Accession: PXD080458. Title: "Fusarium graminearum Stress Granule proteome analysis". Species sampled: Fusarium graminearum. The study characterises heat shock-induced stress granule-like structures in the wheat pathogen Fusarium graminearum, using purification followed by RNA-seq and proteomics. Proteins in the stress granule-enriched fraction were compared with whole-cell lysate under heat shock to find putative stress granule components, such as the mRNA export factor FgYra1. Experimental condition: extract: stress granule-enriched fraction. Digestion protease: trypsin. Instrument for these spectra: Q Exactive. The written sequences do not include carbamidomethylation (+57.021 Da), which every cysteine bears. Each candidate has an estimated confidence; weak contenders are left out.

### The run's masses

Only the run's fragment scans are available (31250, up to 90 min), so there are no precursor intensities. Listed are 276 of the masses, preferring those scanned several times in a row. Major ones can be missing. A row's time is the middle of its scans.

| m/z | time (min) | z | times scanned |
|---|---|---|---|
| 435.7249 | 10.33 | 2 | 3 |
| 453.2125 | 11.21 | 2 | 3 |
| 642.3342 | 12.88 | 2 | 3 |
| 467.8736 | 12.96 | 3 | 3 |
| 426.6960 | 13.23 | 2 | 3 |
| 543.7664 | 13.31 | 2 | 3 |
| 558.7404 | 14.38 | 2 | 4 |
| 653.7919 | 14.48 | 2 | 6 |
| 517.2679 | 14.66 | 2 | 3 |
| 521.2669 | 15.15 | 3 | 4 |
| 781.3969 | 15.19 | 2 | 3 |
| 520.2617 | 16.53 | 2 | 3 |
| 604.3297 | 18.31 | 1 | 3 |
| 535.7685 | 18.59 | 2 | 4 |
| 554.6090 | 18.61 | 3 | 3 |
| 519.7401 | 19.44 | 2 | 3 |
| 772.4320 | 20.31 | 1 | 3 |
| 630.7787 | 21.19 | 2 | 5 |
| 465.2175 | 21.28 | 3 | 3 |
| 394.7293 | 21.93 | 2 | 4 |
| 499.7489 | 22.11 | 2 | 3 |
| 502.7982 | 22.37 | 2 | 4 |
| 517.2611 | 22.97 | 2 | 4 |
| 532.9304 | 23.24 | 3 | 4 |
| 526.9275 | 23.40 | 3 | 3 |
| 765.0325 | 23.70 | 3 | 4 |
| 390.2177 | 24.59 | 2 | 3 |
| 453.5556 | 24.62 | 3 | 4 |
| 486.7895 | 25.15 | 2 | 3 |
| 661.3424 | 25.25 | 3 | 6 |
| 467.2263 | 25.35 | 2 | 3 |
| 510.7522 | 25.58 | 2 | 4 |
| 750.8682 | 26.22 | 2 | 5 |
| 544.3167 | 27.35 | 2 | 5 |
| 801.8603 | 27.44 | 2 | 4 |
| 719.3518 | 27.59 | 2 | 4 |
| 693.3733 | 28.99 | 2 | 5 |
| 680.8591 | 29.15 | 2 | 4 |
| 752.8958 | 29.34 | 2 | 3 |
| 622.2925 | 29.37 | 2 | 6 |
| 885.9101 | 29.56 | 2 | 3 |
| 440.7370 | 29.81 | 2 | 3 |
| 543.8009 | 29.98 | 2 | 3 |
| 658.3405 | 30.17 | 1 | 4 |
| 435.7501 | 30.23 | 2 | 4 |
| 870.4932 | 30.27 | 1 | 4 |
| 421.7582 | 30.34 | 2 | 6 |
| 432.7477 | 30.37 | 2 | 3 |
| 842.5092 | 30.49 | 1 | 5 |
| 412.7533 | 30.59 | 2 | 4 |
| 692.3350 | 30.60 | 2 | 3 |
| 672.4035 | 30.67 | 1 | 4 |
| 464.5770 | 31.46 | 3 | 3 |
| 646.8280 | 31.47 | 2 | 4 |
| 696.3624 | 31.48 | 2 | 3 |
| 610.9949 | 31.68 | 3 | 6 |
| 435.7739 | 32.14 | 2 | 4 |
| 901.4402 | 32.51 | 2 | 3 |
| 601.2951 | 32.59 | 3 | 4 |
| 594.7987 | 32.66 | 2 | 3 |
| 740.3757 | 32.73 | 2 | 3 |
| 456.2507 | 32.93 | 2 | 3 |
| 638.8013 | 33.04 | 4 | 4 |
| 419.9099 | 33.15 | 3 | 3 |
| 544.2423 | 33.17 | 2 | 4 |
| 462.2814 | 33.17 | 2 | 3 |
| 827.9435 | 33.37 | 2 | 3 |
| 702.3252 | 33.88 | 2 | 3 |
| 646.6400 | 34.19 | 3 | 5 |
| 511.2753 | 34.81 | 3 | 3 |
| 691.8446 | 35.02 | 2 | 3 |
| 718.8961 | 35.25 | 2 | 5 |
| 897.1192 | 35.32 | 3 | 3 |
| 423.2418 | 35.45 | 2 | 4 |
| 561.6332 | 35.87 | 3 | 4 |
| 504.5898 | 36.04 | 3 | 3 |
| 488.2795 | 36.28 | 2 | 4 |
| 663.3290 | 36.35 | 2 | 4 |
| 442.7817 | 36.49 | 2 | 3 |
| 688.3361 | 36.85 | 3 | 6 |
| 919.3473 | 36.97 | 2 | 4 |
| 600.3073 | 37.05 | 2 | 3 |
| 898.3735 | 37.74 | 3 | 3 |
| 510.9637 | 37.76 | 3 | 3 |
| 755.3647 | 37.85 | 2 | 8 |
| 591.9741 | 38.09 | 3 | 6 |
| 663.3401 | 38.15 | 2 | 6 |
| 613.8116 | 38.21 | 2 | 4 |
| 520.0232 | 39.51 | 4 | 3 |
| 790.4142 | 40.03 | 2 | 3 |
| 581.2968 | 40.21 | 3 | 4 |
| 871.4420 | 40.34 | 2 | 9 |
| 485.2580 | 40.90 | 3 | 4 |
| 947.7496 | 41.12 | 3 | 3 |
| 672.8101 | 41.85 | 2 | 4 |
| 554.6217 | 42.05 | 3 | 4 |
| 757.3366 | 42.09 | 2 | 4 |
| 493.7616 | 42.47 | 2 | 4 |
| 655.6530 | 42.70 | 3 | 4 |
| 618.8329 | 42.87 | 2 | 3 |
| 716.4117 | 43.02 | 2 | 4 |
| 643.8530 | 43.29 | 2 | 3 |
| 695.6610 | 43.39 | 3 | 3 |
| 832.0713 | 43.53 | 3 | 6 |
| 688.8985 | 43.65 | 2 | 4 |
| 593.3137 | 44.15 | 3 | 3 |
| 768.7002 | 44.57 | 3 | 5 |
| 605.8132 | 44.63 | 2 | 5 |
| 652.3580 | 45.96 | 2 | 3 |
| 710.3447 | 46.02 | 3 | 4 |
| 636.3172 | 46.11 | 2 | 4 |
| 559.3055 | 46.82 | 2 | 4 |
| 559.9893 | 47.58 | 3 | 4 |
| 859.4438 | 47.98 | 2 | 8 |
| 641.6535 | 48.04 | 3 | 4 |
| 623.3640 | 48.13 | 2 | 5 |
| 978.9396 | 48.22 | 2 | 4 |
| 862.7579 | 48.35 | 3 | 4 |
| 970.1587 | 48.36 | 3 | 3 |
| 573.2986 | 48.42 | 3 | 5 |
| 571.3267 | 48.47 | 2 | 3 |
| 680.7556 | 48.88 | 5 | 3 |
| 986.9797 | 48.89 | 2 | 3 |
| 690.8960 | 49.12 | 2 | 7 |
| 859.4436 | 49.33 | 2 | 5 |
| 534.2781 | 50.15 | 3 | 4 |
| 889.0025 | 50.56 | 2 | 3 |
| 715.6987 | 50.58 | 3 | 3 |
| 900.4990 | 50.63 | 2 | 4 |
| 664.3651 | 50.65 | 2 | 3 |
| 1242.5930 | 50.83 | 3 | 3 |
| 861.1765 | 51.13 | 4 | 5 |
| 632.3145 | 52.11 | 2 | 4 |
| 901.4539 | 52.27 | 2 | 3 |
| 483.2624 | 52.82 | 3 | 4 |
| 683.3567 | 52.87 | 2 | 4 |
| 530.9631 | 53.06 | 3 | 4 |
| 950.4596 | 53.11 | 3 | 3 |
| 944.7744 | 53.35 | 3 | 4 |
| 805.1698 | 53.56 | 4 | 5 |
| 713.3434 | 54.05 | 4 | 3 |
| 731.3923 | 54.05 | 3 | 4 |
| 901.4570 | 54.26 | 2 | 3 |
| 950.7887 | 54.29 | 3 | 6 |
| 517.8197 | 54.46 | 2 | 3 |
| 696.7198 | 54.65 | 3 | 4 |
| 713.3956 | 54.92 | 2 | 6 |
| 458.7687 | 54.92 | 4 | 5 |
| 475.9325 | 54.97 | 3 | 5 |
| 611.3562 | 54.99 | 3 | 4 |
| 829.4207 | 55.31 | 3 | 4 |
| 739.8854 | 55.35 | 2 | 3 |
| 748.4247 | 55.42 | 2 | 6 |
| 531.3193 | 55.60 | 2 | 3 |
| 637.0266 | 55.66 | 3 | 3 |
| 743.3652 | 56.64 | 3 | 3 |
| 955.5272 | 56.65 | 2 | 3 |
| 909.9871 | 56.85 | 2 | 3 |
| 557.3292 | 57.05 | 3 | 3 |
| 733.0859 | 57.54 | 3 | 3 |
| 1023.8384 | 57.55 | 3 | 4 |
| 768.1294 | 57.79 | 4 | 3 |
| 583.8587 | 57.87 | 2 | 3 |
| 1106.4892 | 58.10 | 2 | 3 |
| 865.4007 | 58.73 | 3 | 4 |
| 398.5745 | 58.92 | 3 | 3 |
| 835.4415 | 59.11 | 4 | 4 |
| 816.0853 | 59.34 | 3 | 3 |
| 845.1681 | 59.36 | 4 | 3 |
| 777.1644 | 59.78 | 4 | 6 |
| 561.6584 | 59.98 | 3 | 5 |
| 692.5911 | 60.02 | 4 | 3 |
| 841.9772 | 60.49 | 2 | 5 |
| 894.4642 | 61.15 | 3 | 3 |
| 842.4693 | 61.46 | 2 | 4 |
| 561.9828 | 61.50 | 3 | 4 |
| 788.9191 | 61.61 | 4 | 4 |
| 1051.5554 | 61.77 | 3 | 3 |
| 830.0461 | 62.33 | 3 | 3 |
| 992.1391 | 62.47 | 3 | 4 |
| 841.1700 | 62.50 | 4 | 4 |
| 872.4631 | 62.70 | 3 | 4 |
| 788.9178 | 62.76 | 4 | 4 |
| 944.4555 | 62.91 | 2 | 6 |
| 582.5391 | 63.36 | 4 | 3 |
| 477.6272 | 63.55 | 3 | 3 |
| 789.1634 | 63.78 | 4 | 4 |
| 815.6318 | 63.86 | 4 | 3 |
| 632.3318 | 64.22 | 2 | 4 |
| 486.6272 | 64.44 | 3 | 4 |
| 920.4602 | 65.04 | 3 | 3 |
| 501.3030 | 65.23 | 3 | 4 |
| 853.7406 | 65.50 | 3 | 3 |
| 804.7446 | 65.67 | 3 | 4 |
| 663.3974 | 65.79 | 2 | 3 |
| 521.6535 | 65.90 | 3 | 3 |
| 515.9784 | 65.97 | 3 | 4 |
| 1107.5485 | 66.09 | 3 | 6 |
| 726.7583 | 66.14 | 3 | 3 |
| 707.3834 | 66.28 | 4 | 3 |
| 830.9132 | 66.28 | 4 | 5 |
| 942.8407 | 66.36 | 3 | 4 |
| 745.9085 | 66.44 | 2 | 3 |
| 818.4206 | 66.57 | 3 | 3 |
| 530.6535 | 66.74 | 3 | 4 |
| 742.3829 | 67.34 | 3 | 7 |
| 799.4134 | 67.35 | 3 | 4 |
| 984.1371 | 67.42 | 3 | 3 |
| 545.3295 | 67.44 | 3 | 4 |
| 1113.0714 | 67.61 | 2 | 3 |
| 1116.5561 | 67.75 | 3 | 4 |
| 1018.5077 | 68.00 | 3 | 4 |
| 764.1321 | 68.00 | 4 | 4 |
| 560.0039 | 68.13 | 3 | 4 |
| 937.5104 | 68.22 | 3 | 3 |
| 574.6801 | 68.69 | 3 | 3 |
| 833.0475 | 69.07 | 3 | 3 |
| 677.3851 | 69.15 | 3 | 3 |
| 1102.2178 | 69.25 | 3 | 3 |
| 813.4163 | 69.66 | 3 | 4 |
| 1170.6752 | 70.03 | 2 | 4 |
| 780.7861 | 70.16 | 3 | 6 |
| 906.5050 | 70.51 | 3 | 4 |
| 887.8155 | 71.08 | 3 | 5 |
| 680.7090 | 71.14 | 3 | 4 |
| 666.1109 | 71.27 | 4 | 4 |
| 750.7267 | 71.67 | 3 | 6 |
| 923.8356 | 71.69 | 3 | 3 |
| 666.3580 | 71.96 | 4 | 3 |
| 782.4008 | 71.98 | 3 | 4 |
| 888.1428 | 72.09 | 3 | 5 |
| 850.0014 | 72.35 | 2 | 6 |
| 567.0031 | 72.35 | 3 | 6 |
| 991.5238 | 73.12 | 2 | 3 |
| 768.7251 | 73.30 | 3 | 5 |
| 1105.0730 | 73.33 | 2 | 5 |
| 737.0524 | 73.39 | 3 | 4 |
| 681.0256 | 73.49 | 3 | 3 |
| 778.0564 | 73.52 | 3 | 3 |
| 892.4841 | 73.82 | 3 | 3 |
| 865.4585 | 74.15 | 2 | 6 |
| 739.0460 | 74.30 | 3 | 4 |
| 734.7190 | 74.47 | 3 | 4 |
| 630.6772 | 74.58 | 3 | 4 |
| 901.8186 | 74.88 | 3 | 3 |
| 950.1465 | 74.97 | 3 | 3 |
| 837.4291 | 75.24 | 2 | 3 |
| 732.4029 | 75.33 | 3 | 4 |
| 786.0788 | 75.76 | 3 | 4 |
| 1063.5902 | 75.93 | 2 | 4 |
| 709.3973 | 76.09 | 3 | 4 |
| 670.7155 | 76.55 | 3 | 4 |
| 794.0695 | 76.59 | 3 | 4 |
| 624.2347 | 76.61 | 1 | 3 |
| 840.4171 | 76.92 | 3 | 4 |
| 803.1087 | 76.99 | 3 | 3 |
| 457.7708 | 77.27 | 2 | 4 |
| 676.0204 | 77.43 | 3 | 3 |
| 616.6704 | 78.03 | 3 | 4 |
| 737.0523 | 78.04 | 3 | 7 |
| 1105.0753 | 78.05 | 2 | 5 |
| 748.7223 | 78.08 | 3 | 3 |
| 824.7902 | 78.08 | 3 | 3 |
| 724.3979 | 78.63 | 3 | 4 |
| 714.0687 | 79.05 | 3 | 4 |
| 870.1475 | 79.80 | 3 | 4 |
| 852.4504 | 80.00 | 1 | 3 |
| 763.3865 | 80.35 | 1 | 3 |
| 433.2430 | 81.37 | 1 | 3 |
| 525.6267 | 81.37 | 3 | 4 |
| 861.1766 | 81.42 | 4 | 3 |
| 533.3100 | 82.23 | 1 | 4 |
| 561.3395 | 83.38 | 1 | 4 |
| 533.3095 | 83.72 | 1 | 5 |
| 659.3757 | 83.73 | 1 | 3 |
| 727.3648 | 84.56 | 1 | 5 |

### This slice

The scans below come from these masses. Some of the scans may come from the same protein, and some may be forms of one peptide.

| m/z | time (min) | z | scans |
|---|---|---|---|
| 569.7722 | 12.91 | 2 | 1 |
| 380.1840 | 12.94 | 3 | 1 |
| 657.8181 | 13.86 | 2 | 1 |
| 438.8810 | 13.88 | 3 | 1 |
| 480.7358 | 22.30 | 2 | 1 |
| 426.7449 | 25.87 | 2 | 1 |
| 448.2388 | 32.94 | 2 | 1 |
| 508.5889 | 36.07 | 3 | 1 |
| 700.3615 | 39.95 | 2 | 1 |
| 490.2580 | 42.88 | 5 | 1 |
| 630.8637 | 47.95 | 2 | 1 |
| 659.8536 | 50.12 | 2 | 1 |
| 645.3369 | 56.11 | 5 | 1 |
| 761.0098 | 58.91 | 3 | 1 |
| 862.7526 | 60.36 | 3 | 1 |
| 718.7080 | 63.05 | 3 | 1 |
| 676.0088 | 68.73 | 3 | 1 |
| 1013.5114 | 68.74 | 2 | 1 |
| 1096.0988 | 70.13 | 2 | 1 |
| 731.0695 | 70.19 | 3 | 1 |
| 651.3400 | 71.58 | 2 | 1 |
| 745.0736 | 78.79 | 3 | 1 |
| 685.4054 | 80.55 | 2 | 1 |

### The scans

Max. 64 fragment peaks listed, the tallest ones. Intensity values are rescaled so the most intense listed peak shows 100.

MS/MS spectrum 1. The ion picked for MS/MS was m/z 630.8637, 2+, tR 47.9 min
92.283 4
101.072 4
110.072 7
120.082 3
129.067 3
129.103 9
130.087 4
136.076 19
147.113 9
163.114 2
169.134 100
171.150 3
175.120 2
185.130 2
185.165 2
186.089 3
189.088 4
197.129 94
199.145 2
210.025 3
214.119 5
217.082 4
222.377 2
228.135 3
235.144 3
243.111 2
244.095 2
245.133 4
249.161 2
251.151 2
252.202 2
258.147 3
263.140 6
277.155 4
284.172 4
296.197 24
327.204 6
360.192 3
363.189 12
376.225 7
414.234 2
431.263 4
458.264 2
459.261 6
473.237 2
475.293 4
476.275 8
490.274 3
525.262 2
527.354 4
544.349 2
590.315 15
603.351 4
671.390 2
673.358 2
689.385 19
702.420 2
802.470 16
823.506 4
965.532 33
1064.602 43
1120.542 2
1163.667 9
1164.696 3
Best hit: unassigned

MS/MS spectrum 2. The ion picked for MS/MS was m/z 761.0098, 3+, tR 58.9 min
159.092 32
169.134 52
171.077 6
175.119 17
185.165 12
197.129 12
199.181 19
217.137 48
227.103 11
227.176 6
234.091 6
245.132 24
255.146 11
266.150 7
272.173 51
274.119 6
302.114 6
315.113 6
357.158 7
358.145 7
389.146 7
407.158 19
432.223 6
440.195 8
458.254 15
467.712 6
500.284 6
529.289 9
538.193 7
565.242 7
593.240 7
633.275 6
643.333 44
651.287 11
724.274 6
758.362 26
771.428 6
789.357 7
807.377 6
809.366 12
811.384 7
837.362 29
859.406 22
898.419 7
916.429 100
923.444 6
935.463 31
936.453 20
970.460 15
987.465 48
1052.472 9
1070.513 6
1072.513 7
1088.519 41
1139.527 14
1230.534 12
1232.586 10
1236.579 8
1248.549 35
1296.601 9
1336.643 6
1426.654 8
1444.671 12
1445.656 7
Best hit: IMFGSDWPVCTAGTDNAWPR
P(correct): 0.99
From: Amidohydrolase-related domain-containing protein (FUG_LOCUS35168, A0A2H3FFR5, Gibberella zeae)
Peak assignments: immonium W at 159.092; PV-CO internal at 169.134; y1 at 175.119; PV internal at 197.129; a2 at 217.137; b2 at 245.132; y2-NH3 at 255.146; y2 at 272.173; DW-CO internal at 274.119; DW internal at 302.114; PVC internal at 357.158; SDW internal at 389.146; FGSD internal at 407.158; y3 at 458.254; y4 at 529.289; b6-H2O at 633.275; y5 at 643.333; b6 at 651.287; y6 at 758.362; a7 at 809.366; b7 at 837.362; y7 at 859.406; y8-H2O at 898.419; y8 at 916.429; y9 at 987.465; y10-H2O at 1070.513; y10 at 1088.519; y11-H2O at 1230.534; y11 at 1248.549; y13-H2O at 1426.654; y13 at 1444.671

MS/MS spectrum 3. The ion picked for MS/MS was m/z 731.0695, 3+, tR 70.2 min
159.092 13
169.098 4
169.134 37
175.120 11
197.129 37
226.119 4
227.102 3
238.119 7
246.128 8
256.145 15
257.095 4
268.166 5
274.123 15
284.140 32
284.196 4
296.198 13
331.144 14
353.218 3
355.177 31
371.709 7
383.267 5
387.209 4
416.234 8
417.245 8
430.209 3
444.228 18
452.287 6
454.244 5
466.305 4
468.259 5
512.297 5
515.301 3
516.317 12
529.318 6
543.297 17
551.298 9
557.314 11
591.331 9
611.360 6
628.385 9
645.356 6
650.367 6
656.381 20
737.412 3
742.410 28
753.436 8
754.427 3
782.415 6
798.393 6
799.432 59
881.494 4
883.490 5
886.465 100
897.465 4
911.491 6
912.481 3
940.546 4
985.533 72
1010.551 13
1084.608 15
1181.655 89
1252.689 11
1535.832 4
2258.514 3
Best hit: LCLGIVPWAPVVSGPEVLER
P(correct): 0.99
From: Amidohydrolase-related domain-containing protein (FUG_LOCUS35168, A0A2H3FFR5, Gibberella zeae)
Peak assignments: immonium W at 159.092; AP internal at 169.098; VP-CO internal at 169.134; y1 at 175.120; VP internal at 197.129; PE internal at 227.102; a2 at 246.128; PW-CO internal at 256.145; APV internal at 268.166; b2 at 274.123; PW internal at 284.140; LGI internal at 284.196; PVV internal at 296.198; CLG internal at 331.144; PWA internal at 355.177; y6++ at 371.709; LGIV internal at 383.267; b3 at 387.209; a4 at 416.234; y3 at 417.245; b4 at 444.228; VPWA internal at 454.244; y4 at 516.317; a5 at 529.318; PWAPV internal at 551.298; b5 at 557.314; y11++ at 591.331; a6 at 628.385; y5 at 645.356; PWAPVV internal at 650.367; b6 at 656.381; y6 at 742.410; b7 at 753.436; y7-NH3 at 782.415; y7 at 799.432; y8 at 886.465; y9 at 985.533; b9 at 1010.551; y10 at 1084.608; y11 at 1181.655; y12 at 1252.689; y14 at 1535.832

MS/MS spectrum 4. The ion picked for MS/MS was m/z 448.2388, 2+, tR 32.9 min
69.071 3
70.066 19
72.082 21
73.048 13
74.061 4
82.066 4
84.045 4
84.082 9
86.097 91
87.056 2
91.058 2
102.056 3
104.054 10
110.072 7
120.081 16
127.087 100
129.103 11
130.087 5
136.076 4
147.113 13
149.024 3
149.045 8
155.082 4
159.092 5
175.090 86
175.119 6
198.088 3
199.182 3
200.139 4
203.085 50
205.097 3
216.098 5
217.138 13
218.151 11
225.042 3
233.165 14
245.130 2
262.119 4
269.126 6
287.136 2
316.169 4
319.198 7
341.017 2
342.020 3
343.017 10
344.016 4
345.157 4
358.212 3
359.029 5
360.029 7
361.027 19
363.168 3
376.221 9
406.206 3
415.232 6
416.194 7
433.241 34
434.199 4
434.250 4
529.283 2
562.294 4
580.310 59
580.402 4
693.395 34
Best hit: AMIFGGTAK
P(correct): 0.99
From: Amidohydrolase-related domain-containing protein (FUG_LOCUS35168, A0A2H3FFR5, Gibberella zeae)
Peak assignments: immonium T at 74.061; immonium K-NH3 at 84.082; immonium L/I at 86.097; immonium M at 104.054; immonium F at 120.081; y1-H2O at 129.103; y1-NH3 at 130.087; y1 at 147.113; a2 at 175.090; GGT-H2O internal at 198.088; y2-H2O at 200.139; b2 at 203.085; FG internal at 205.097; GGT internal at 216.098; MI-CO internal at 217.138; y2 at 218.151; MI internal at 245.130; FGG internal at 262.119; GGTA internal at 287.136; b3 at 316.169; y3 at 319.198; y4-H2O at 358.212; FGGT internal at 363.168; y4 at 376.221; y5-H2O at 415.232; y5 at 433.241; y6-H2O at 562.294; y6 at 580.310; y7 at 693.395

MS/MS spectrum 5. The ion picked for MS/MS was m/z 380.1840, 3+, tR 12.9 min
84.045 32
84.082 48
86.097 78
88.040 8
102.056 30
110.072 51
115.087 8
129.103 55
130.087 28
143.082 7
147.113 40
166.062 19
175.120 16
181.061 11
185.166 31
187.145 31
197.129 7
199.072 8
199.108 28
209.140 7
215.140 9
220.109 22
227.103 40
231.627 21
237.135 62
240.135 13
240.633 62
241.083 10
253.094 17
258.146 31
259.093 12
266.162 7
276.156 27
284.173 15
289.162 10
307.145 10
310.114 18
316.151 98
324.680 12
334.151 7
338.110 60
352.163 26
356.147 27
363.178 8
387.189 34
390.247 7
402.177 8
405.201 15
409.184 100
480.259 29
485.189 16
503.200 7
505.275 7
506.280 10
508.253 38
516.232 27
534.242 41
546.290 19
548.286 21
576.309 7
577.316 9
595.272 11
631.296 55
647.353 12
Best hit: VHDGVPEEEK
P(correct): 0.99
From: Amidohydrolase-related domain-containing protein (FUG_LOCUS35168, A0A2H3FFR5, Gibberella zeae)
Peak assignments: immonium E-H2O at 84.045; immonium K-NH3 at 84.082; immonium D at 88.040; immonium E at 102.056; immonium H at 110.072; y1-H2O at 129.103; y1-NH3 at 130.087; y1 at 147.113; VP internal at 197.129; PE-CO internal at 199.108; a2 at 209.140; PE internal at 227.103; b2 at 237.135; EE-H2O internal at 241.083; HD internal at 253.094; y2-H2O at 258.146; EE internal at 259.093; y2 at 276.156; y5-H2O++ at 307.145; HDG internal at 310.114; y5++ at 316.151; b3-H2O at 334.151; b3 at 352.163; PEE internal at 356.147; y3-H2O at 387.189; y3 at 405.201; b4 at 409.184; a5 at 480.259; PEEE internal at 485.189; b5 at 508.253; y4-H2O at 516.232; y4 at 534.242; y5 at 631.296

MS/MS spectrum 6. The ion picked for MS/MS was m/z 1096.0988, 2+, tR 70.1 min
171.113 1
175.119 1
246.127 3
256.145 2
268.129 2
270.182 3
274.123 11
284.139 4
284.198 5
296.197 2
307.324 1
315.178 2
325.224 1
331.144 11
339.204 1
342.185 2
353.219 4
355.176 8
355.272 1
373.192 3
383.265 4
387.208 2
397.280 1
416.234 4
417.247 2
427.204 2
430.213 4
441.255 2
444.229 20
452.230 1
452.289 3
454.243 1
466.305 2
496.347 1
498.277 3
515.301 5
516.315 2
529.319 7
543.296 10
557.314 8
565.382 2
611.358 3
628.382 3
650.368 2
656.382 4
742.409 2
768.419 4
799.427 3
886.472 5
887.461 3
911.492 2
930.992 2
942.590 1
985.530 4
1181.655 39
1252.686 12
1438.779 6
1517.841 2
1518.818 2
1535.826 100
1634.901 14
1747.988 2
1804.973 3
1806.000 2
The same neutral mass as scan 3, at another charge and at about the same time. Shared peaks include scan 3's y4, y6, y7, y8, y9, y11, y12 and y14.
Best hit: LCLGIVPWAPVVSGPEVLER
P(correct): 0.99
From: Amidohydrolase-related domain-containing protein (FUG_LOCUS35168, A0A2H3FFR5, Gibberella zeae)
Peak assignments: LG internal at 171.113; y1 at 175.119; a2 at 246.127; PW-CO internal at 256.145; GIV internal at 270.182; b2 at 274.123; PW internal at 284.139; LGI internal at 284.198; PVV internal at 296.197; CLG internal at 331.144; PWA internal at 355.176; LGIV internal at 383.265; b3 at 387.208; a4 at 416.234; y3 at 417.247; b4 at 444.229; PWAP internal at 452.230; VPWA internal at 454.243; y4 at 516.315; a5 at 529.319; b5 at 557.314; PWAPVV internal at 650.368; b6 at 656.382; y6 at 742.409; y14++ at 768.419; y7 at 799.427; y8 at 886.472; y9 at 985.530; y11 at 1181.655; y12 at 1252.686; y13 at 1438.779; y14-H2O at 1517.841; y14-NH3 at 1518.818; y14 at 1535.826; y15 at 1634.901; y16 at 1747.988; y17 at 1804.973

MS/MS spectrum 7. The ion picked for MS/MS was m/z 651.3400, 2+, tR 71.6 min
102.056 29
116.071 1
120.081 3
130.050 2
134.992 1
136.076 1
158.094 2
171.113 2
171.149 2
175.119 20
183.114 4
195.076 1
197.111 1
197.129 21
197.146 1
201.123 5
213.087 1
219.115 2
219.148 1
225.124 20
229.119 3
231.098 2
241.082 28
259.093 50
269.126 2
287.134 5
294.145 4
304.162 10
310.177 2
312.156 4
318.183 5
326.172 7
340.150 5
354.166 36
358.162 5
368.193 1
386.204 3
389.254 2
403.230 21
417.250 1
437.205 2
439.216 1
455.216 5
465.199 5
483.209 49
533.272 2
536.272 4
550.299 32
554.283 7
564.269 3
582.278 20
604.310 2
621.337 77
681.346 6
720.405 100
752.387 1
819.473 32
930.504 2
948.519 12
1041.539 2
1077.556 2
Best hit: [Gln->pyro-Glu]-QLEEVVAFVER
P(correct): 0.99
From: Amidohydrolase-related domain-containing protein (FUG_LOCUS35168, A0A2H3FFR5, Gibberella zeae)
Peak assignments: immonium E at 102.056; immonium F at 120.081; y1-NH3 at 158.094; VA internal at 171.113; y1 at 175.119; a2 at 197.129; EV-CO internal at 201.123; AF internal at 219.115; b2 at 225.124; EV internal at 229.119; EE-CO internal at 231.098; EE-H2O internal at 241.082; EE internal at 259.093; y2-NH3 at 287.134; y2 at 304.162; VAF internal at 318.183; a3 at 326.172; EEV-H2O internal at 340.150; b3 at 354.166; EEV internal at 358.162; y3-NH3 at 386.204; y3 at 403.230; VVAF internal at 417.250; a4 at 455.216; b4-H2O at 465.199; b4 at 483.209; y4-NH3 at 533.272; y4 at 550.299; a5 at 554.283; b5-H2O at 564.269; b5 at 582.278; y5-NH3 at 604.310; y5 at 621.337; b6 at 681.346; y6 at 720.405; b7 at 752.387; y7 at 819.473; y8-H2O at 930.504; y8 at 948.519; y9 at 1077.556

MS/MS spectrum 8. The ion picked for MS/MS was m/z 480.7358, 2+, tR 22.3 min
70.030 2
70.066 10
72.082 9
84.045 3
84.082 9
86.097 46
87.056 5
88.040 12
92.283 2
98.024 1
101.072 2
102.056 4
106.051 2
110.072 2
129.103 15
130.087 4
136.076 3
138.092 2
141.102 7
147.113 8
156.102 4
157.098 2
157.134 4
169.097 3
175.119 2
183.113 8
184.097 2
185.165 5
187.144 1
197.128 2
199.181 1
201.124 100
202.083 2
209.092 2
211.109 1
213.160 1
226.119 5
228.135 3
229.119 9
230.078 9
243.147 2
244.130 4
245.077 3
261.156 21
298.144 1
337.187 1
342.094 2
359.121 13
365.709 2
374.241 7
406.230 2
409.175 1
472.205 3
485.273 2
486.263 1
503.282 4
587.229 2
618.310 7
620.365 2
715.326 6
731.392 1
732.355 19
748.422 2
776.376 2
Best hit: DLNDEINK
P(correct): 0.99
From: Pre-mRNA-splicing factor ISY1 (FUG_LOCUS431532, A0A4E9EEZ0, Gibberella zeae)
Peak assignments: immonium E-H2O at 84.045; immonium K-NH3 at 84.082; immonium L/I at 86.097; immonium N at 87.056; a1 at 88.040; immonium E at 102.056; y1-H2O at 129.103; y1-NH3 at 130.087; y1 at 147.113; a2 at 201.124; ND-CO internal at 202.083; b2-H2O at 211.109; LN internal at 228.135; b2 at 229.119; ND internal at 230.078; y2-H2O at 243.147; y2-NH3 at 244.130; DE internal at 245.077; y2 at 261.156; NDE internal at 359.121; y3 at 374.241; LNDE internal at 472.205; y4-H2O at 485.273; y4 at 503.282; b5 at 587.229; y5 at 618.310; y6-NH3 at 715.326; y6 at 732.355

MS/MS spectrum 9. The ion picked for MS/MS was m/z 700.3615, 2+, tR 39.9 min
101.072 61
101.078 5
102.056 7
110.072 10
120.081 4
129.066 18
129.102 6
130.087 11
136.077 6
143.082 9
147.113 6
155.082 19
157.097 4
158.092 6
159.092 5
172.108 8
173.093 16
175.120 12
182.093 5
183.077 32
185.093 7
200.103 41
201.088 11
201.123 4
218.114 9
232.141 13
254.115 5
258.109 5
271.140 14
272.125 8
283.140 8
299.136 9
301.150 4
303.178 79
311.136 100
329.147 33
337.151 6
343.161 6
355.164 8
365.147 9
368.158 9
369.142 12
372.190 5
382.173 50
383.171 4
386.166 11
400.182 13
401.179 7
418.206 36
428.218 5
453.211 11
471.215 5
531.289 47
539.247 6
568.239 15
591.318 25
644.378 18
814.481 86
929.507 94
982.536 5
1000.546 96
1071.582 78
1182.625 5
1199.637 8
Best hit: EAQAADLGIIDAGR
P(correct): 0.99
From: Pre-mRNA-splicing factor ISY1 (FUG_LOCUS431532, A0A4E9EEZ0, Gibberella zeae)
Peak assignments: immonium Q at 101.072; a1 at 102.056; AG internal at 129.066; AA internal at 143.082; y1-NH3 at 158.092; AQ-CO internal at 172.108; a2 at 173.093; y1 at 175.120; b2-H2O at 183.077; AQ internal at 200.103; b2 at 201.088; y2 at 232.141; AAD internal at 258.109; AQA internal at 271.140; a3 at 301.150; y3 at 303.178; b3-H2O at 311.136; b3 at 329.147; a4 at 372.190; b4-H2O at 382.173; QAAD internal at 386.166; b4 at 400.182; y4-NH3 at 401.179; y4 at 418.206; b5-H2O at 453.211; y5 at 531.289; b6-H2O at 568.239; y12-H2O++ at 591.318; y6 at 644.378; y8 at 814.481; y9 at 929.507; y10 at 1000.546; y11 at 1071.582; y12-NH3 at 1182.625; y12 at 1199.637

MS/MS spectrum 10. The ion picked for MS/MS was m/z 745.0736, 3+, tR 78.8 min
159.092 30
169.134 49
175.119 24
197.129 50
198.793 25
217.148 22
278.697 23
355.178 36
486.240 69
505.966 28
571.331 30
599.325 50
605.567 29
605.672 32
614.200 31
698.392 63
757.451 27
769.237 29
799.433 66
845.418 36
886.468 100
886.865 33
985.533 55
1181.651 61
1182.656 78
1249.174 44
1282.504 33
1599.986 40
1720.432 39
Best hit: [Acetyl]-LCLGIVPWAPVVSGPEVLER
P(correct): 0.40
Alternatives: something else, 0.60
From: Amidohydrolase-related domain-containing protein (FUG_LOCUS35168, A0A2H3FFR5, Gibberella zeae), if the peptide is right
Peak assignments: immonium W at 159.092; VP-CO internal at 169.134; y1 at 175.119; VP internal at 197.129; PWA internal at 355.178; b4 at 486.240; a5 at 571.331; b5 at 599.325; b6 at 698.392; y7 at 799.433; y8 at 886.468; y9 at 985.533; y11 at 1181.651; y11 iso1 at 1182.656

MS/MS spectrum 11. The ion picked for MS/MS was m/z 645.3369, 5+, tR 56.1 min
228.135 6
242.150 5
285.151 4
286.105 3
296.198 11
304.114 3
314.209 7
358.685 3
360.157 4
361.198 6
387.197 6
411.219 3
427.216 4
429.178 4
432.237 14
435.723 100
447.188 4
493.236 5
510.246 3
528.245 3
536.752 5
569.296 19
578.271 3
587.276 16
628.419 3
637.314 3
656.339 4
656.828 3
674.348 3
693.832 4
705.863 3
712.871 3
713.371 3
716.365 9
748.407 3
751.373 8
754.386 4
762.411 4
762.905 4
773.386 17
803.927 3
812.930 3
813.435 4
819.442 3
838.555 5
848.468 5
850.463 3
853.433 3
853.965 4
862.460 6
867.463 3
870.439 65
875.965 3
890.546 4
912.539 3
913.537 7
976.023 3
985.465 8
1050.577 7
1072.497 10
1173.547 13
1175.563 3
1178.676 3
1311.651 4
Best hit: VTLVLNHLCKPDFSVINVTSDPGFHAWR
P(correct): 0.99
From: Amidohydrolase-related domain-containing protein (FUG_LOCUS35168, A0A2H3FFR5, Gibberella zeae)
Peak assignments: LN internal at 228.135; y4++ at 285.151; TSD-H2O internal at 286.105; b3-H2O at 296.198; TSD internal at 304.114; b3 at 314.209; y5++ at 358.685; PDF internal at 360.157; y2 at 361.198; y6++ at 387.197; y3 at 432.237; y7++ at 435.723; PDFS internal at 447.188; y8++ at 493.236; PGFHA internal at 510.246; y9++ at 536.752; y4 at 569.296; y10-H2O++ at 578.271; y10++ at 587.276; y12++ at 693.832; y5 at 716.365; y6 at 773.386; b14-H2O++ at 803.927; b14++ at 812.930; b14++ iso1 at 813.435; b15++ at 862.460; y7 at 870.439; b8 at 890.546; b17++ at 976.023; y8 at 985.465; b9 at 1050.577; y9 at 1072.497; y10 at 1173.547; b10 at 1178.676

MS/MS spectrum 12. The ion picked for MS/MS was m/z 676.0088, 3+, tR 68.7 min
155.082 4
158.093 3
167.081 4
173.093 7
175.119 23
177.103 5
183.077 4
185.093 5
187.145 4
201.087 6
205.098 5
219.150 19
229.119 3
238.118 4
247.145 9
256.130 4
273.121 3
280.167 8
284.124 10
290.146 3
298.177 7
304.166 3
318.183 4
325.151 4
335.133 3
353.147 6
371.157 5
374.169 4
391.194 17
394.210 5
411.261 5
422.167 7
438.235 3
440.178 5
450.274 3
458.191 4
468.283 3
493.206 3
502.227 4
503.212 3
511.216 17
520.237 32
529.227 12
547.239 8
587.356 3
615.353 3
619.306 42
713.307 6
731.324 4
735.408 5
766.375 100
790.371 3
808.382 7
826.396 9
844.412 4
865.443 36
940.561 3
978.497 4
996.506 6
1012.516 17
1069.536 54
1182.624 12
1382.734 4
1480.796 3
Best hit: EATSSAPSLLGFVFVETDR
P(correct): 0.99
From: Amidohydrolase-related domain-containing protein (FUG_LOCUS35168, A0A2H3FFR5, Gibberella zeae)
Peak assignments: y1-NH3 at 158.093; PS-H2O internal at 167.081; a2 at 173.093; y1 at 175.119; GF-CO internal at 177.103; b2-H2O at 183.077; PS internal at 185.093; b2 at 201.087; GF internal at 205.098; FV-CO internal at 219.150; VE internal at 229.119; SAP-H2O internal at 238.118; FV internal at 247.145; SAP internal at 256.130; y2-NH3 at 273.121; PSL-H2O internal at 280.167; b3-H2O at 284.124; y2 at 290.146; PSL internal at 298.177; GFV internal at 304.166; LGF internal at 318.183; b4-H2O at 371.157; y3-NH3 at 374.169; y3 at 391.194; FVF internal at 394.210; PSLL internal at 411.261; b5-H2O at 458.191; PSLLG internal at 468.283; y4-H2O at 502.227; y4-NH3 at 503.212; y4 at 520.237; b6-H2O at 529.227; b6 at 547.239; PSLLGF internal at 615.353; y5 at 619.306; b8-H2O at 713.307; b8 at 731.324; y6 at 766.375; b9-H2O at 826.396; b9 at 844.412; y7 at 865.443; b11-H2O at 996.506; y8 at 1012.516; y9 at 1069.536; y10 at 1182.624; y12 at 1382.734

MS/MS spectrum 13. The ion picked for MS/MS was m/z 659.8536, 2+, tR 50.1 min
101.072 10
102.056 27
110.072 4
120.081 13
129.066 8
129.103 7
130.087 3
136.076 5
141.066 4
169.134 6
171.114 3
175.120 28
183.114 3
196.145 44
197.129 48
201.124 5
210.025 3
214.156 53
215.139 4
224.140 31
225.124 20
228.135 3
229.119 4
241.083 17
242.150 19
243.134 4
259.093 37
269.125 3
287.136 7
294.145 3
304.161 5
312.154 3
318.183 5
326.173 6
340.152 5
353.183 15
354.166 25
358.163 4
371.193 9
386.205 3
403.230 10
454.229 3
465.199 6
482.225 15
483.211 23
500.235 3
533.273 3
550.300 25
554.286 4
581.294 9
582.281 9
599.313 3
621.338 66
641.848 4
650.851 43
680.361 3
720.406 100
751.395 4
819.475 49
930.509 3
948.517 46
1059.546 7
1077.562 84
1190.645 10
Relative to scan 7, the neutral mass is about 17.03 Da heavier. The peaks in common include that scan's y2, y3, y4, y5, y6, y7, y8 and y9. Shifted by that mass: that scan's b2 to 242.150, b3 to 371.193, b4 to 500.235.
Best hit: QLEEVVAFVER
P(correct): 0.99
From: Amidohydrolase-related domain-containing protein (FUG_LOCUS35168, A0A2H3FFR5, Gibberella zeae)
Peak assignments: a1 at 101.072; immonium E at 102.056; immonium F at 120.081; VA internal at 171.114; y1 at 175.120; EV-CO internal at 201.124; a2 at 214.156; LE-CO internal at 215.139; b2-H2O at 224.140; b2-NH3 at 225.124; EV internal at 229.119; EE-H2O internal at 241.083; b2 at 242.150; LE internal at 243.134; EE internal at 259.093; y2-NH3 at 287.136; y2 at 304.161; VAF internal at 318.183; EEV-H2O internal at 340.152; b3-H2O at 353.183; b3-NH3 at 354.166; EEV internal at 358.163; b3 at 371.193; y3-NH3 at 386.205; y3 at 403.230; b4-H2O at 482.225; b4-NH3 at 483.211; b4 at 500.235; y4-NH3 at 533.273; y4 at 550.300; b5-H2O at 581.294; b5-NH3 at 582.281; y5 at 621.338; precursor-H2O++ at 650.851; b6-H2O at 680.361; y6 at 720.406; b7-H2O at 751.395; y7 at 819.475; y8-H2O at 930.509; y8 at 948.517; y9-H2O at 1059.546; y9 at 1077.562; y10 at 1190.645

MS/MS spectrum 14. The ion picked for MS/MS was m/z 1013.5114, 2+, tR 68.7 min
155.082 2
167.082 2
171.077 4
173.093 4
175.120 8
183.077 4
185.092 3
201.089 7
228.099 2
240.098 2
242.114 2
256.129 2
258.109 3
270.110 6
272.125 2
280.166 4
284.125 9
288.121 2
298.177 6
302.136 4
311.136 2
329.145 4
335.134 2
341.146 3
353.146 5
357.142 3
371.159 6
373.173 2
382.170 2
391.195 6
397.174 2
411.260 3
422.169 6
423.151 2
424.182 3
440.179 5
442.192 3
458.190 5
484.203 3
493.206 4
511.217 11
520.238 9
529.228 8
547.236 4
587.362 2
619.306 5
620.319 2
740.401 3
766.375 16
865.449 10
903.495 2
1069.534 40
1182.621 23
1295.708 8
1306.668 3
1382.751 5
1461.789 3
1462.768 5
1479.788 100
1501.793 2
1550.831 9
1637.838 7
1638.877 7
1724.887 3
The same neutral mass as scan 12, at another charge and at about the same time. Shared peaks include that scan's y3, y4, y5, y6, y7, y9, y10 and y12.
Best hit: EATSSAPSLLGFVFVETDR
P(correct): 0.99
From: Amidohydrolase-related domain-containing protein (FUG_LOCUS35168, A0A2H3FFR5, Gibberella zeae)
Peak assignments: PS-H2O internal at 167.082; a2 at 173.093; y1 at 175.120; b2-H2O at 183.077; PS internal at 185.092; b2 at 201.089; SAP internal at 256.129; PSL-H2O internal at 280.166; b3-H2O at 284.125; PSL internal at 298.177; b3 at 302.136; b4-H2O at 371.159; y3 at 391.195; PSLL internal at 411.260; b5-H2O at 458.190; y4 at 520.238; b6-H2O at 529.228; b6 at 547.236; y5 at 619.306; y13++ at 740.401; y6 at 766.375; y7 at 865.449; y9 at 1069.534; y10 at 1182.621; y11 at 1295.708; y12 at 1382.751; y13-H2O at 1461.789; y13-NH3 at 1462.768; y13 at 1479.788; y14 at 1550.831; y16 at 1724.887

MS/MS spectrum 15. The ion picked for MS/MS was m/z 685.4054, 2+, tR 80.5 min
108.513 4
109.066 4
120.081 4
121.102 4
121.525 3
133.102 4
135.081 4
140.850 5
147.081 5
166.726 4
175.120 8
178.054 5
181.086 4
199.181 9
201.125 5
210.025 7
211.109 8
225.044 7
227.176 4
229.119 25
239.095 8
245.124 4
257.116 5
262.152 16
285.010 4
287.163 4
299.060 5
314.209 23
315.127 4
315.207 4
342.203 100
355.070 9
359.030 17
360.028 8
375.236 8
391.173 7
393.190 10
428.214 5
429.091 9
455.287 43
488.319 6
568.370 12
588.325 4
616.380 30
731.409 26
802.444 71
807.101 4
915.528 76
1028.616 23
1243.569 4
Best hit: no confident match

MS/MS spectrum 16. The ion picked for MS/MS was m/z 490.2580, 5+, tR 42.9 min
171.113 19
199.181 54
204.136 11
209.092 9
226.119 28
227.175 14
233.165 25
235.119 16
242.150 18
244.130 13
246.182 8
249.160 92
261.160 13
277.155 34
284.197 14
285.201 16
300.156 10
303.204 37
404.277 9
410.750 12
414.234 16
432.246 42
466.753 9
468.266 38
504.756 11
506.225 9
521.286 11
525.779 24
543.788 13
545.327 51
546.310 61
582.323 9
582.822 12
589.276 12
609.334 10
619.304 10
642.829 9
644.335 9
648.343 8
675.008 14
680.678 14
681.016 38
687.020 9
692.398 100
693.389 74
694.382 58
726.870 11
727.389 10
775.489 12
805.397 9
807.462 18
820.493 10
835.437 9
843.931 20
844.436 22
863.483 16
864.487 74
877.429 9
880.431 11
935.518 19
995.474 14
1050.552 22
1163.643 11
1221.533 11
Best hit: YLLQDKPHGTMLDDKFIEGVK
P(correct): 0.99
From: Amidohydrolase-related domain-containing protein (FUG_LOCUS35168, A0A2H3FFR5, Gibberella zeae)
Peak assignments: LL-CO internal at 199.181; LL internal at 227.175; FI-CO internal at 233.165; PH internal at 235.119; LQ internal at 242.150; DK internal at 244.130; y2 at 246.182; a2 at 249.160; FI internal at 261.160; b2 at 277.155; IEG internal at 300.156; y3 at 303.204; y7++ at 410.750; y4-H2O at 414.234; y4 at 432.246; y8++ at 468.266; DDKF internal at 506.225; y9++ at 525.779; y5 at 545.327; y10++ at 582.323; y10++ iso1 at 582.822; b11++ at 642.829; y6 at 692.398; y13++ at 726.870; b14-H2O++ at 805.397; y7 at 820.493; y15++ at 843.931; y15++ iso1 at 844.436; y8 at 935.518; y9 at 1050.552; y10 at 1163.643

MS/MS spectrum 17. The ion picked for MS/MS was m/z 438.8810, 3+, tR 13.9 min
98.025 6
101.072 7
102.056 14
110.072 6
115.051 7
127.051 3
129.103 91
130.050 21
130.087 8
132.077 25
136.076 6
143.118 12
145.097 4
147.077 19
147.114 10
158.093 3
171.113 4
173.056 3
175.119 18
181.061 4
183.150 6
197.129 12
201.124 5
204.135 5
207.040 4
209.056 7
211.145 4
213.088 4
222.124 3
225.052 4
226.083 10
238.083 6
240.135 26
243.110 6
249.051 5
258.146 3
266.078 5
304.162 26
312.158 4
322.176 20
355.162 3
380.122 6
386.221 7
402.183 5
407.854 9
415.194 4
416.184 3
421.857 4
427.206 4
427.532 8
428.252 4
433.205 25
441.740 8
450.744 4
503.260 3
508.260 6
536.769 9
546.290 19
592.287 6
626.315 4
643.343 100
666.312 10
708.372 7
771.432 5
Best hit: NQGDEKPLEER
P(correct): 0.99
From: Pre-mRNA-splicing factor ISY1 (FUG_LOCUS431532, A0A4E9EEZ0, Gibberella zeae)
Peak assignments: immonium Q at 101.072; immonium E at 102.056; y1-NH3 at 158.093; GD internal at 173.056; y1 at 175.119; PL-CO internal at 183.150; PL internal at 211.145; b2-NH3 at 226.083; EK-H2O internal at 240.135; b2 at 243.110; EK internal at 258.146; y2 at 304.162; y5++ at 322.176; y6++ at 386.221; y3-H2O at 415.194; y3 at 433.205; y7-H2O++ at 441.740; y7++ at 450.744; y8++ at 508.260; y9++ at 536.769; y4 at 546.290; y10-NH3++ at 592.287; y5-NH3 at 626.315; y5 at 643.343; y6 at 771.432

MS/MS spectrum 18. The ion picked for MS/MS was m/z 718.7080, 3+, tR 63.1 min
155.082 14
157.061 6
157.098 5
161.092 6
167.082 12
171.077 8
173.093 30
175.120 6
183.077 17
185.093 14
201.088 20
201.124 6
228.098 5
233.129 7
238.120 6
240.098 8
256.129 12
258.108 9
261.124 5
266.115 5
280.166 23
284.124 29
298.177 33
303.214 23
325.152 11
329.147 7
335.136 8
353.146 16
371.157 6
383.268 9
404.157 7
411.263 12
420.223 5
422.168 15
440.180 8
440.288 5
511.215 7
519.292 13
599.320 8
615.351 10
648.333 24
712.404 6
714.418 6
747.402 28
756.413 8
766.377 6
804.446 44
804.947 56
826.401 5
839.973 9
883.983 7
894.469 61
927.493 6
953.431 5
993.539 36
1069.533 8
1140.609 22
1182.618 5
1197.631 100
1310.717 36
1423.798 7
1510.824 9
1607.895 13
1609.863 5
Compared with scan 14, the neutral mass is about 128.09 Da heavier. The peaks in common include scan 14's b2. Moved by the same mass: scan 14's y1 to 303.214 (y2 here), y3 to 519.292 (y4 here), y4 to 648.333 (y5 here), y5 to 747.402 (y6 here), y6 to 894.469 (y7 here).
Best hit: EATSSAPSLLGFVFVETDRK
P(correct): 0.99
From: Amidohydrolase-related domain-containing protein (FUG_LOCUS35168, A0A2H3FFR5, Gibberella zeae)
Peak assignments: PS-CO internal at 157.098; PS-H2O internal at 167.082; a2 at 173.093; b2-H2O at 183.077; PS internal at 185.093; b2 at 201.088; SL internal at 201.124; SAP-H2O internal at 238.120; SAP internal at 256.129; PSL-H2O internal at 280.166; b3-H2O at 284.124; PSL internal at 298.177; y2 at 303.214; b4-H2O at 371.157; PSLL internal at 411.263; y4 at 519.292; y10++ at 599.320; PSLLGF internal at 615.351; y5 at 648.333; y12++ at 712.404; y6 at 747.402; y14++ at 804.446; y14++ iso1 at 804.947; b9-H2O at 826.401; y7 at 894.469; y8 at 993.539; y9 at 1140.609; y10 at 1197.631; y11 at 1310.717; y12 at 1423.798; y13 at 1510.824; y14 at 1607.895

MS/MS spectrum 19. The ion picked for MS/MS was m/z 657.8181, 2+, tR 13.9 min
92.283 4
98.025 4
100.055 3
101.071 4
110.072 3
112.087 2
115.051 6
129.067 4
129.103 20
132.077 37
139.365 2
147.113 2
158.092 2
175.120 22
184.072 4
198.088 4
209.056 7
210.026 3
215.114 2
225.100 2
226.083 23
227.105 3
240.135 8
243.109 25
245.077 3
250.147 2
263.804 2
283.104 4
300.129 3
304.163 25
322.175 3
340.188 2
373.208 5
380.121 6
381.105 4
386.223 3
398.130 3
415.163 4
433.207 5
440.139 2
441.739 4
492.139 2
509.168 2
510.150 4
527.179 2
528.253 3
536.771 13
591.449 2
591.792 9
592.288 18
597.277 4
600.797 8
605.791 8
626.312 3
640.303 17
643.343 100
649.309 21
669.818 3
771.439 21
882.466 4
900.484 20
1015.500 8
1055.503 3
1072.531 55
The same neutral mass as scan 17, in a different charge state and at about the same time. The peaks in common include that scan's y1, y2, y3, y5, y5++, y6, y6++ and y9++.
Best hit: NQGDEKPLEER
P(correct): 0.99
From: Pre-mRNA-splicing factor ISY1 (FUG_LOCUS431532, A0A4E9EEZ0, Gibberella zeae)
Peak assignments: immonium Q at 101.071; immonium R-NH3 at 112.087; y1-NH3 at 158.092; y1 at 175.120; a2 at 215.114; b2-H2O at 225.100; b2-NH3 at 226.083; b2 at 243.109; DE internal at 245.077; b3-NH3 at 283.104; b3 at 300.129; y2 at 304.163; y5++ at 322.175; PLE internal at 340.188; y6++ at 386.223; b4-NH3 at 398.130; b4 at 415.163; y3 at 433.207; y7-H2O++ at 441.739; b5-NH3 at 527.179; y9-NH3++ at 528.253; y9++ at 536.771; y10-H2O++ at 591.792; y10-NH3++ at 592.288; y10++ at 600.797; y5-NH3 at 626.312; y5 at 643.343; precursor-NH3++ at 649.309; y6 at 771.439; y7-H2O at 882.466; y7 at 900.484; y8 at 1015.500; y9-NH3 at 1055.503; y9 at 1072.531

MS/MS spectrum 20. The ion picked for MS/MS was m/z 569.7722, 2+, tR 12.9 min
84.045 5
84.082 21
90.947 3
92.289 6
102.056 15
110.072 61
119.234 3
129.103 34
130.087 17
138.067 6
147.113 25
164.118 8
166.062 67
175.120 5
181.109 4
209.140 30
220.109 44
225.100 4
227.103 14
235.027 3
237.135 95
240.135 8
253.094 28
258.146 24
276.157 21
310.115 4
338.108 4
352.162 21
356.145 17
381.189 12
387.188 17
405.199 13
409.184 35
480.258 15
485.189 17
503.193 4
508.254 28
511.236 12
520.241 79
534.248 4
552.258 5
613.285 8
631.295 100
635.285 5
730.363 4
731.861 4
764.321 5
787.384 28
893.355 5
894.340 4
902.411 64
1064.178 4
The same neutral mass as scan 5, at another charge and at about the same time. Recurring here: scan 5's b2, b3, b4, b5, y1, y2, y3 and y5.
Best hit: VHDGVPEEEK
P(correct): 0.99
From: Amidohydrolase-related domain-containing protein (FUG_LOCUS35168, A0A2H3FFR5, Gibberella zeae)
Peak assignments: immonium E-H2O at 84.045; immonium K-NH3 at 84.082; immonium E at 102.056; immonium H at 110.072; y1-H2O at 129.103; y1-NH3 at 130.087; y1 at 147.113; a2 at 209.140; HD-CO internal at 225.100; PE internal at 227.103; b2 at 237.135; HD internal at 253.094; y2-H2O at 258.146; y2 at 276.157; HDG internal at 310.115; b3 at 352.162; PEE internal at 356.145; a4 at 381.189; y3-H2O at 387.188; y3 at 405.199; b4 at 409.184; a5 at 480.258; PEEE internal at 485.189; b5 at 508.254; y9-H2O++ at 511.236; y9++ at 520.241; y5-H2O at 613.285; y5 at 631.295; y6 at 730.363; y7 at 787.384; y8 at 902.411

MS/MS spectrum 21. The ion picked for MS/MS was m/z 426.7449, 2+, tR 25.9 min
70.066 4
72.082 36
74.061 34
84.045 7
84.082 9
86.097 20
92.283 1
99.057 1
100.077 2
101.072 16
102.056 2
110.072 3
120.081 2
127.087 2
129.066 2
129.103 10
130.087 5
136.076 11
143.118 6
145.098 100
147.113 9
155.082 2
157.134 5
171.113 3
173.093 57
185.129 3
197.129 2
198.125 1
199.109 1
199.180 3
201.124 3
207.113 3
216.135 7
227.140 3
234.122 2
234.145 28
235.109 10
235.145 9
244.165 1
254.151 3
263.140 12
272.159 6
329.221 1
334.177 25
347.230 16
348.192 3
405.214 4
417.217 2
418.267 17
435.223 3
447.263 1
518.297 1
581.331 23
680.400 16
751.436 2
Best hit: TAVYALSK
P(correct): 0.99
From: Amidohydrolase-related domain-containing protein (FUG_LOCUS35168, A0A2H3FFR5, Gibberella zeae)
Peak assignments: immonium V at 72.082; a1 at 74.061; immonium K-NH3 at 84.082; immonium L/I at 86.097; y1-H2O at 129.103; y1-NH3 at 130.087; immonium Y at 136.076; AV-CO internal at 143.118; a2 at 145.098; y1 at 147.113; b2-H2O at 155.082; AL-CO internal at 157.134; AV internal at 171.113; b2 at 173.093; AL internal at 185.129; y4-NH3++ at 201.124; YA-CO internal at 207.113; y2-H2O at 216.135; y2 at 234.145; YA internal at 235.109; VY-CO internal at 235.145; a3 at 244.165; b3-H2O at 254.151; VY internal at 263.140; b3 at 272.159; y3-H2O at 329.221; AVY internal at 334.177; y3 at 347.230; YAL internal at 348.192; AVYA internal at 405.214; b4-H2O at 417.217; y4 at 418.267; b4 at 435.223; VYAL internal at 447.263; y5 at 581.331; y6 at 680.400; y7 at 751.436

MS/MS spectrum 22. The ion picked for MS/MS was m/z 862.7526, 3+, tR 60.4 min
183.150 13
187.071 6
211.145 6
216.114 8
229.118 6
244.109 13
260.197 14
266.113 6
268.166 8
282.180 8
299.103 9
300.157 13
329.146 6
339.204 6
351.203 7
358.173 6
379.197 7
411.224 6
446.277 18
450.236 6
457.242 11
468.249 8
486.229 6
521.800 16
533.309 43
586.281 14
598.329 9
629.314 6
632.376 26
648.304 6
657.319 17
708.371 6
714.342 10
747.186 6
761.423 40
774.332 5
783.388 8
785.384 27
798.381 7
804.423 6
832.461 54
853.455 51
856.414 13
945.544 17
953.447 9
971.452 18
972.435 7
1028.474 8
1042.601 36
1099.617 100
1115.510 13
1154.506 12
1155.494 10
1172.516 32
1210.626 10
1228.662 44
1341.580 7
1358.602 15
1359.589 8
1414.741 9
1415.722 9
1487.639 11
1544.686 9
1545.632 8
Best hit: KNDVEAGAADGSGWEGPLAEVSWLK
P(correct): 0.99
From: Amidohydrolase-related domain-containing protein (FUG_LOCUS35168, A0A2H3FFR5, Gibberella zeae)
Peak assignments: PL-CO internal at 183.150; AD internal at 187.071; PL internal at 211.145; GW-CO internal at 216.114; VE internal at 229.118; GW internal at 244.109; y2 at 260.197; GPL internal at 268.166; PLA internal at 282.180; VEA internal at 300.157; NDV internal at 329.146; GPLA internal at 339.204; b3 at 358.173; PLAE internal at 411.224; y3 at 446.277; b4 at 457.242; b10++ at 486.229; y9++ at 521.800; y4 at 533.309; b5 at 586.281; y5 at 632.376; b6 at 657.319; b7 at 714.342; y6 at 761.423; b8 at 785.384; y7 at 832.461; b9 at 856.414; y8 at 945.544; b10-H2O at 953.447; b10 at 971.452; b11 at 1028.474; y9 at 1042.601; y10 at 1099.617; b12 at 1115.510; b13-H2O at 1154.506; b13-NH3 at 1155.494; b13 at 1172.516; y11 at 1228.662; b14-NH3 at 1341.580; b14 at 1358.602; y12 at 1414.741; b15 at 1487.639; b16 at 1544.686

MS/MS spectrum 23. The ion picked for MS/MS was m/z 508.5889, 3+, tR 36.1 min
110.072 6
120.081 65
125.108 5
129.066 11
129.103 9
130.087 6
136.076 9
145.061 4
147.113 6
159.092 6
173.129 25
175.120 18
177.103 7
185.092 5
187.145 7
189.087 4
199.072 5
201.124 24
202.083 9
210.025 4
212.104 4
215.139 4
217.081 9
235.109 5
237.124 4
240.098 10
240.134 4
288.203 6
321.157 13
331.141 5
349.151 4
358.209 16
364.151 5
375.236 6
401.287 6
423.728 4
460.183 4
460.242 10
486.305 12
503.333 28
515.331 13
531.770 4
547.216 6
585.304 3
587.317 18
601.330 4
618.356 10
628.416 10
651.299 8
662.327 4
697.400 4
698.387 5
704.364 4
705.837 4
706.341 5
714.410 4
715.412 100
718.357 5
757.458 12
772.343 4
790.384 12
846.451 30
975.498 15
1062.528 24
Best hit: LSGGFSEMPDSLRK
P(correct): 0.99
From: Amidohydrolase-related domain-containing protein (FUG_LOCUS35168, A0A2H3FFR5, Gibberella zeae)
Peak assignments: immonium F at 120.081; y1-H2O at 129.103; y1-NH3 at 130.087; SG internal at 145.061; y1 at 147.113; a2 at 173.129; SE-CO internal at 189.087; SE-H2O internal at 199.072; b2 at 201.124; SGG internal at 202.083; SE internal at 217.081; FS internal at 235.109; b3-H2O at 240.134; SGGF internal at 349.151; y6++ at 358.209; FSE internal at 364.151; y7++ at 423.728; y4-NH3 at 486.305; y4 at 503.333; y9++ at 531.770; y5-NH3 at 601.330; y5 at 618.356; y12++ at 662.327; y6-H2O at 697.400; y6-NH3 at 698.387; y13++ at 705.837; y13++ iso1 at 706.341; y6 at 715.412; y7 at 846.451; y8 at 975.498; y9 at 1062.528

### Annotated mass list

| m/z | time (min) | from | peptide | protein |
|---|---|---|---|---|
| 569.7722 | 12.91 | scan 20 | VHDGVPEEEK | Amidohydrolase-related domain-containing protein (A0A2H3FFR5) |
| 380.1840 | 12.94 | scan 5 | VHDGVPEEEK | Amidohydrolase-related domain-containing protein (A0A2H3FFR5) |
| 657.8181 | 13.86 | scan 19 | NQGDEKPLEER | Pre-mRNA-splicing factor ISY1 (A0A4E9EEZ0) |
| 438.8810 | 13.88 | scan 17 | NQGDEKPLEER | Pre-mRNA-splicing factor ISY1 (A0A4E9EEZ0) |
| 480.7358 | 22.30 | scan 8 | DLNDEINK | Pre-mRNA-splicing factor ISY1 (A0A4E9EEZ0) |
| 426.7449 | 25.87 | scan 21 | TAVYALSK | Amidohydrolase-related domain-containing protein (A0A2H3FFR5) |
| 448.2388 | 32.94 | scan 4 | AMIFGGTAK | Amidohydrolase-related domain-containing protein (A0A2H3FFR5) |
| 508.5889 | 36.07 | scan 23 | LSGGFSEMPDSLRK | Amidohydrolase-related domain-containing protein (A0A2H3FFR5) |
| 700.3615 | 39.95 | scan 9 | EAQAADLGIIDAGR | Pre-mRNA-splicing factor ISY1 (A0A4E9EEZ0) |
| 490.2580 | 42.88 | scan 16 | YLLQDKPHGTMLDDKFIEGVK | Amidohydrolase-related domain-containing protein (A0A2H3FFR5) |
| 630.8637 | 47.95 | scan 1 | unknown | - |
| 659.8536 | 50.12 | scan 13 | QLEEVVAFVER | Amidohydrolase-related domain-containing protein (A0A2H3FFR5) |
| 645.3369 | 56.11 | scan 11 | VTLVLNHLCKPDFSVINVTSDPGFHAWR | Amidohydrolase-related domain-containing protein (A0A2H3FFR5) |
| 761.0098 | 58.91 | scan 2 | IMFGSDWPVCTAGTDNAWPR | Amidohydrolase-related domain-containing protein (A0A2H3FFR5) |
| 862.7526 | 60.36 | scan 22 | KNDVEAGAADGSGWEGPLAEVSWLK | Amidohydrolase-related domain-containing protein (A0A2H3FFR5) |
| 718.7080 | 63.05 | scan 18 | EATSSAPSLLGFVFVETDRK | Amidohydrolase-related domain-containing protein (A0A2H3FFR5) |
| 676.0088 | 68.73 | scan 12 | EATSSAPSLLGFVFVETDR | Amidohydrolase-related domain-containing protein (A0A2H3FFR5) |
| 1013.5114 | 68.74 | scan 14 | EATSSAPSLLGFVFVETDR | Amidohydrolase-related domain-containing protein (A0A2H3FFR5) |
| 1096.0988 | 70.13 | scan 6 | LCLGIVPWAPVVSGPEVLER | Amidohydrolase-related domain-containing protein (A0A2H3FFR5) |
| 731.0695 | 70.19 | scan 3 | LCLGIVPWAPVVSGPEVLER | Amidohydrolase-related domain-containing protein (A0A2H3FFR5) |
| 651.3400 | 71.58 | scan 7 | [Gln->pyro-Glu]-QLEEVVAFVER | Amidohydrolase-related domain-containing protein (A0A2H3FFR5) |
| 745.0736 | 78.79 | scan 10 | [Acetyl]-LCLGIVPWAPVVSGPEVLER (only a guess) | Amidohydrolase-related domain-containing protein (A0A2H3FFR5), if the peptide is right |
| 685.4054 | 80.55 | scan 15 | unknown | - |

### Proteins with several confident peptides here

- Scans 2, 3, 4, 5, 6, 7, 11, 12, 13, 14, 16, 18, 20, 21, 22 and 23: 12 peptides of Amidohydrolase-related domain-containing protein (FUG_LOCUS35168, A0A2H3FFR5, Gibberella zeae). These scans cover residues 46-89, 109-128, 149-169, 191-247, 255-268, 294-313 and 333-341 of its 346 residues. Scan 10 may belong here too.
- Scans 8, 9, 17 and 19: 3 peptides of Pre-mRNA-splicing factor ISY1 (FUG_LOCUS431532, A0A4E9EEZ0, Gibberella zeae). These scans cover residues 25-38, 84-91 and 154-164 of its 251 residues.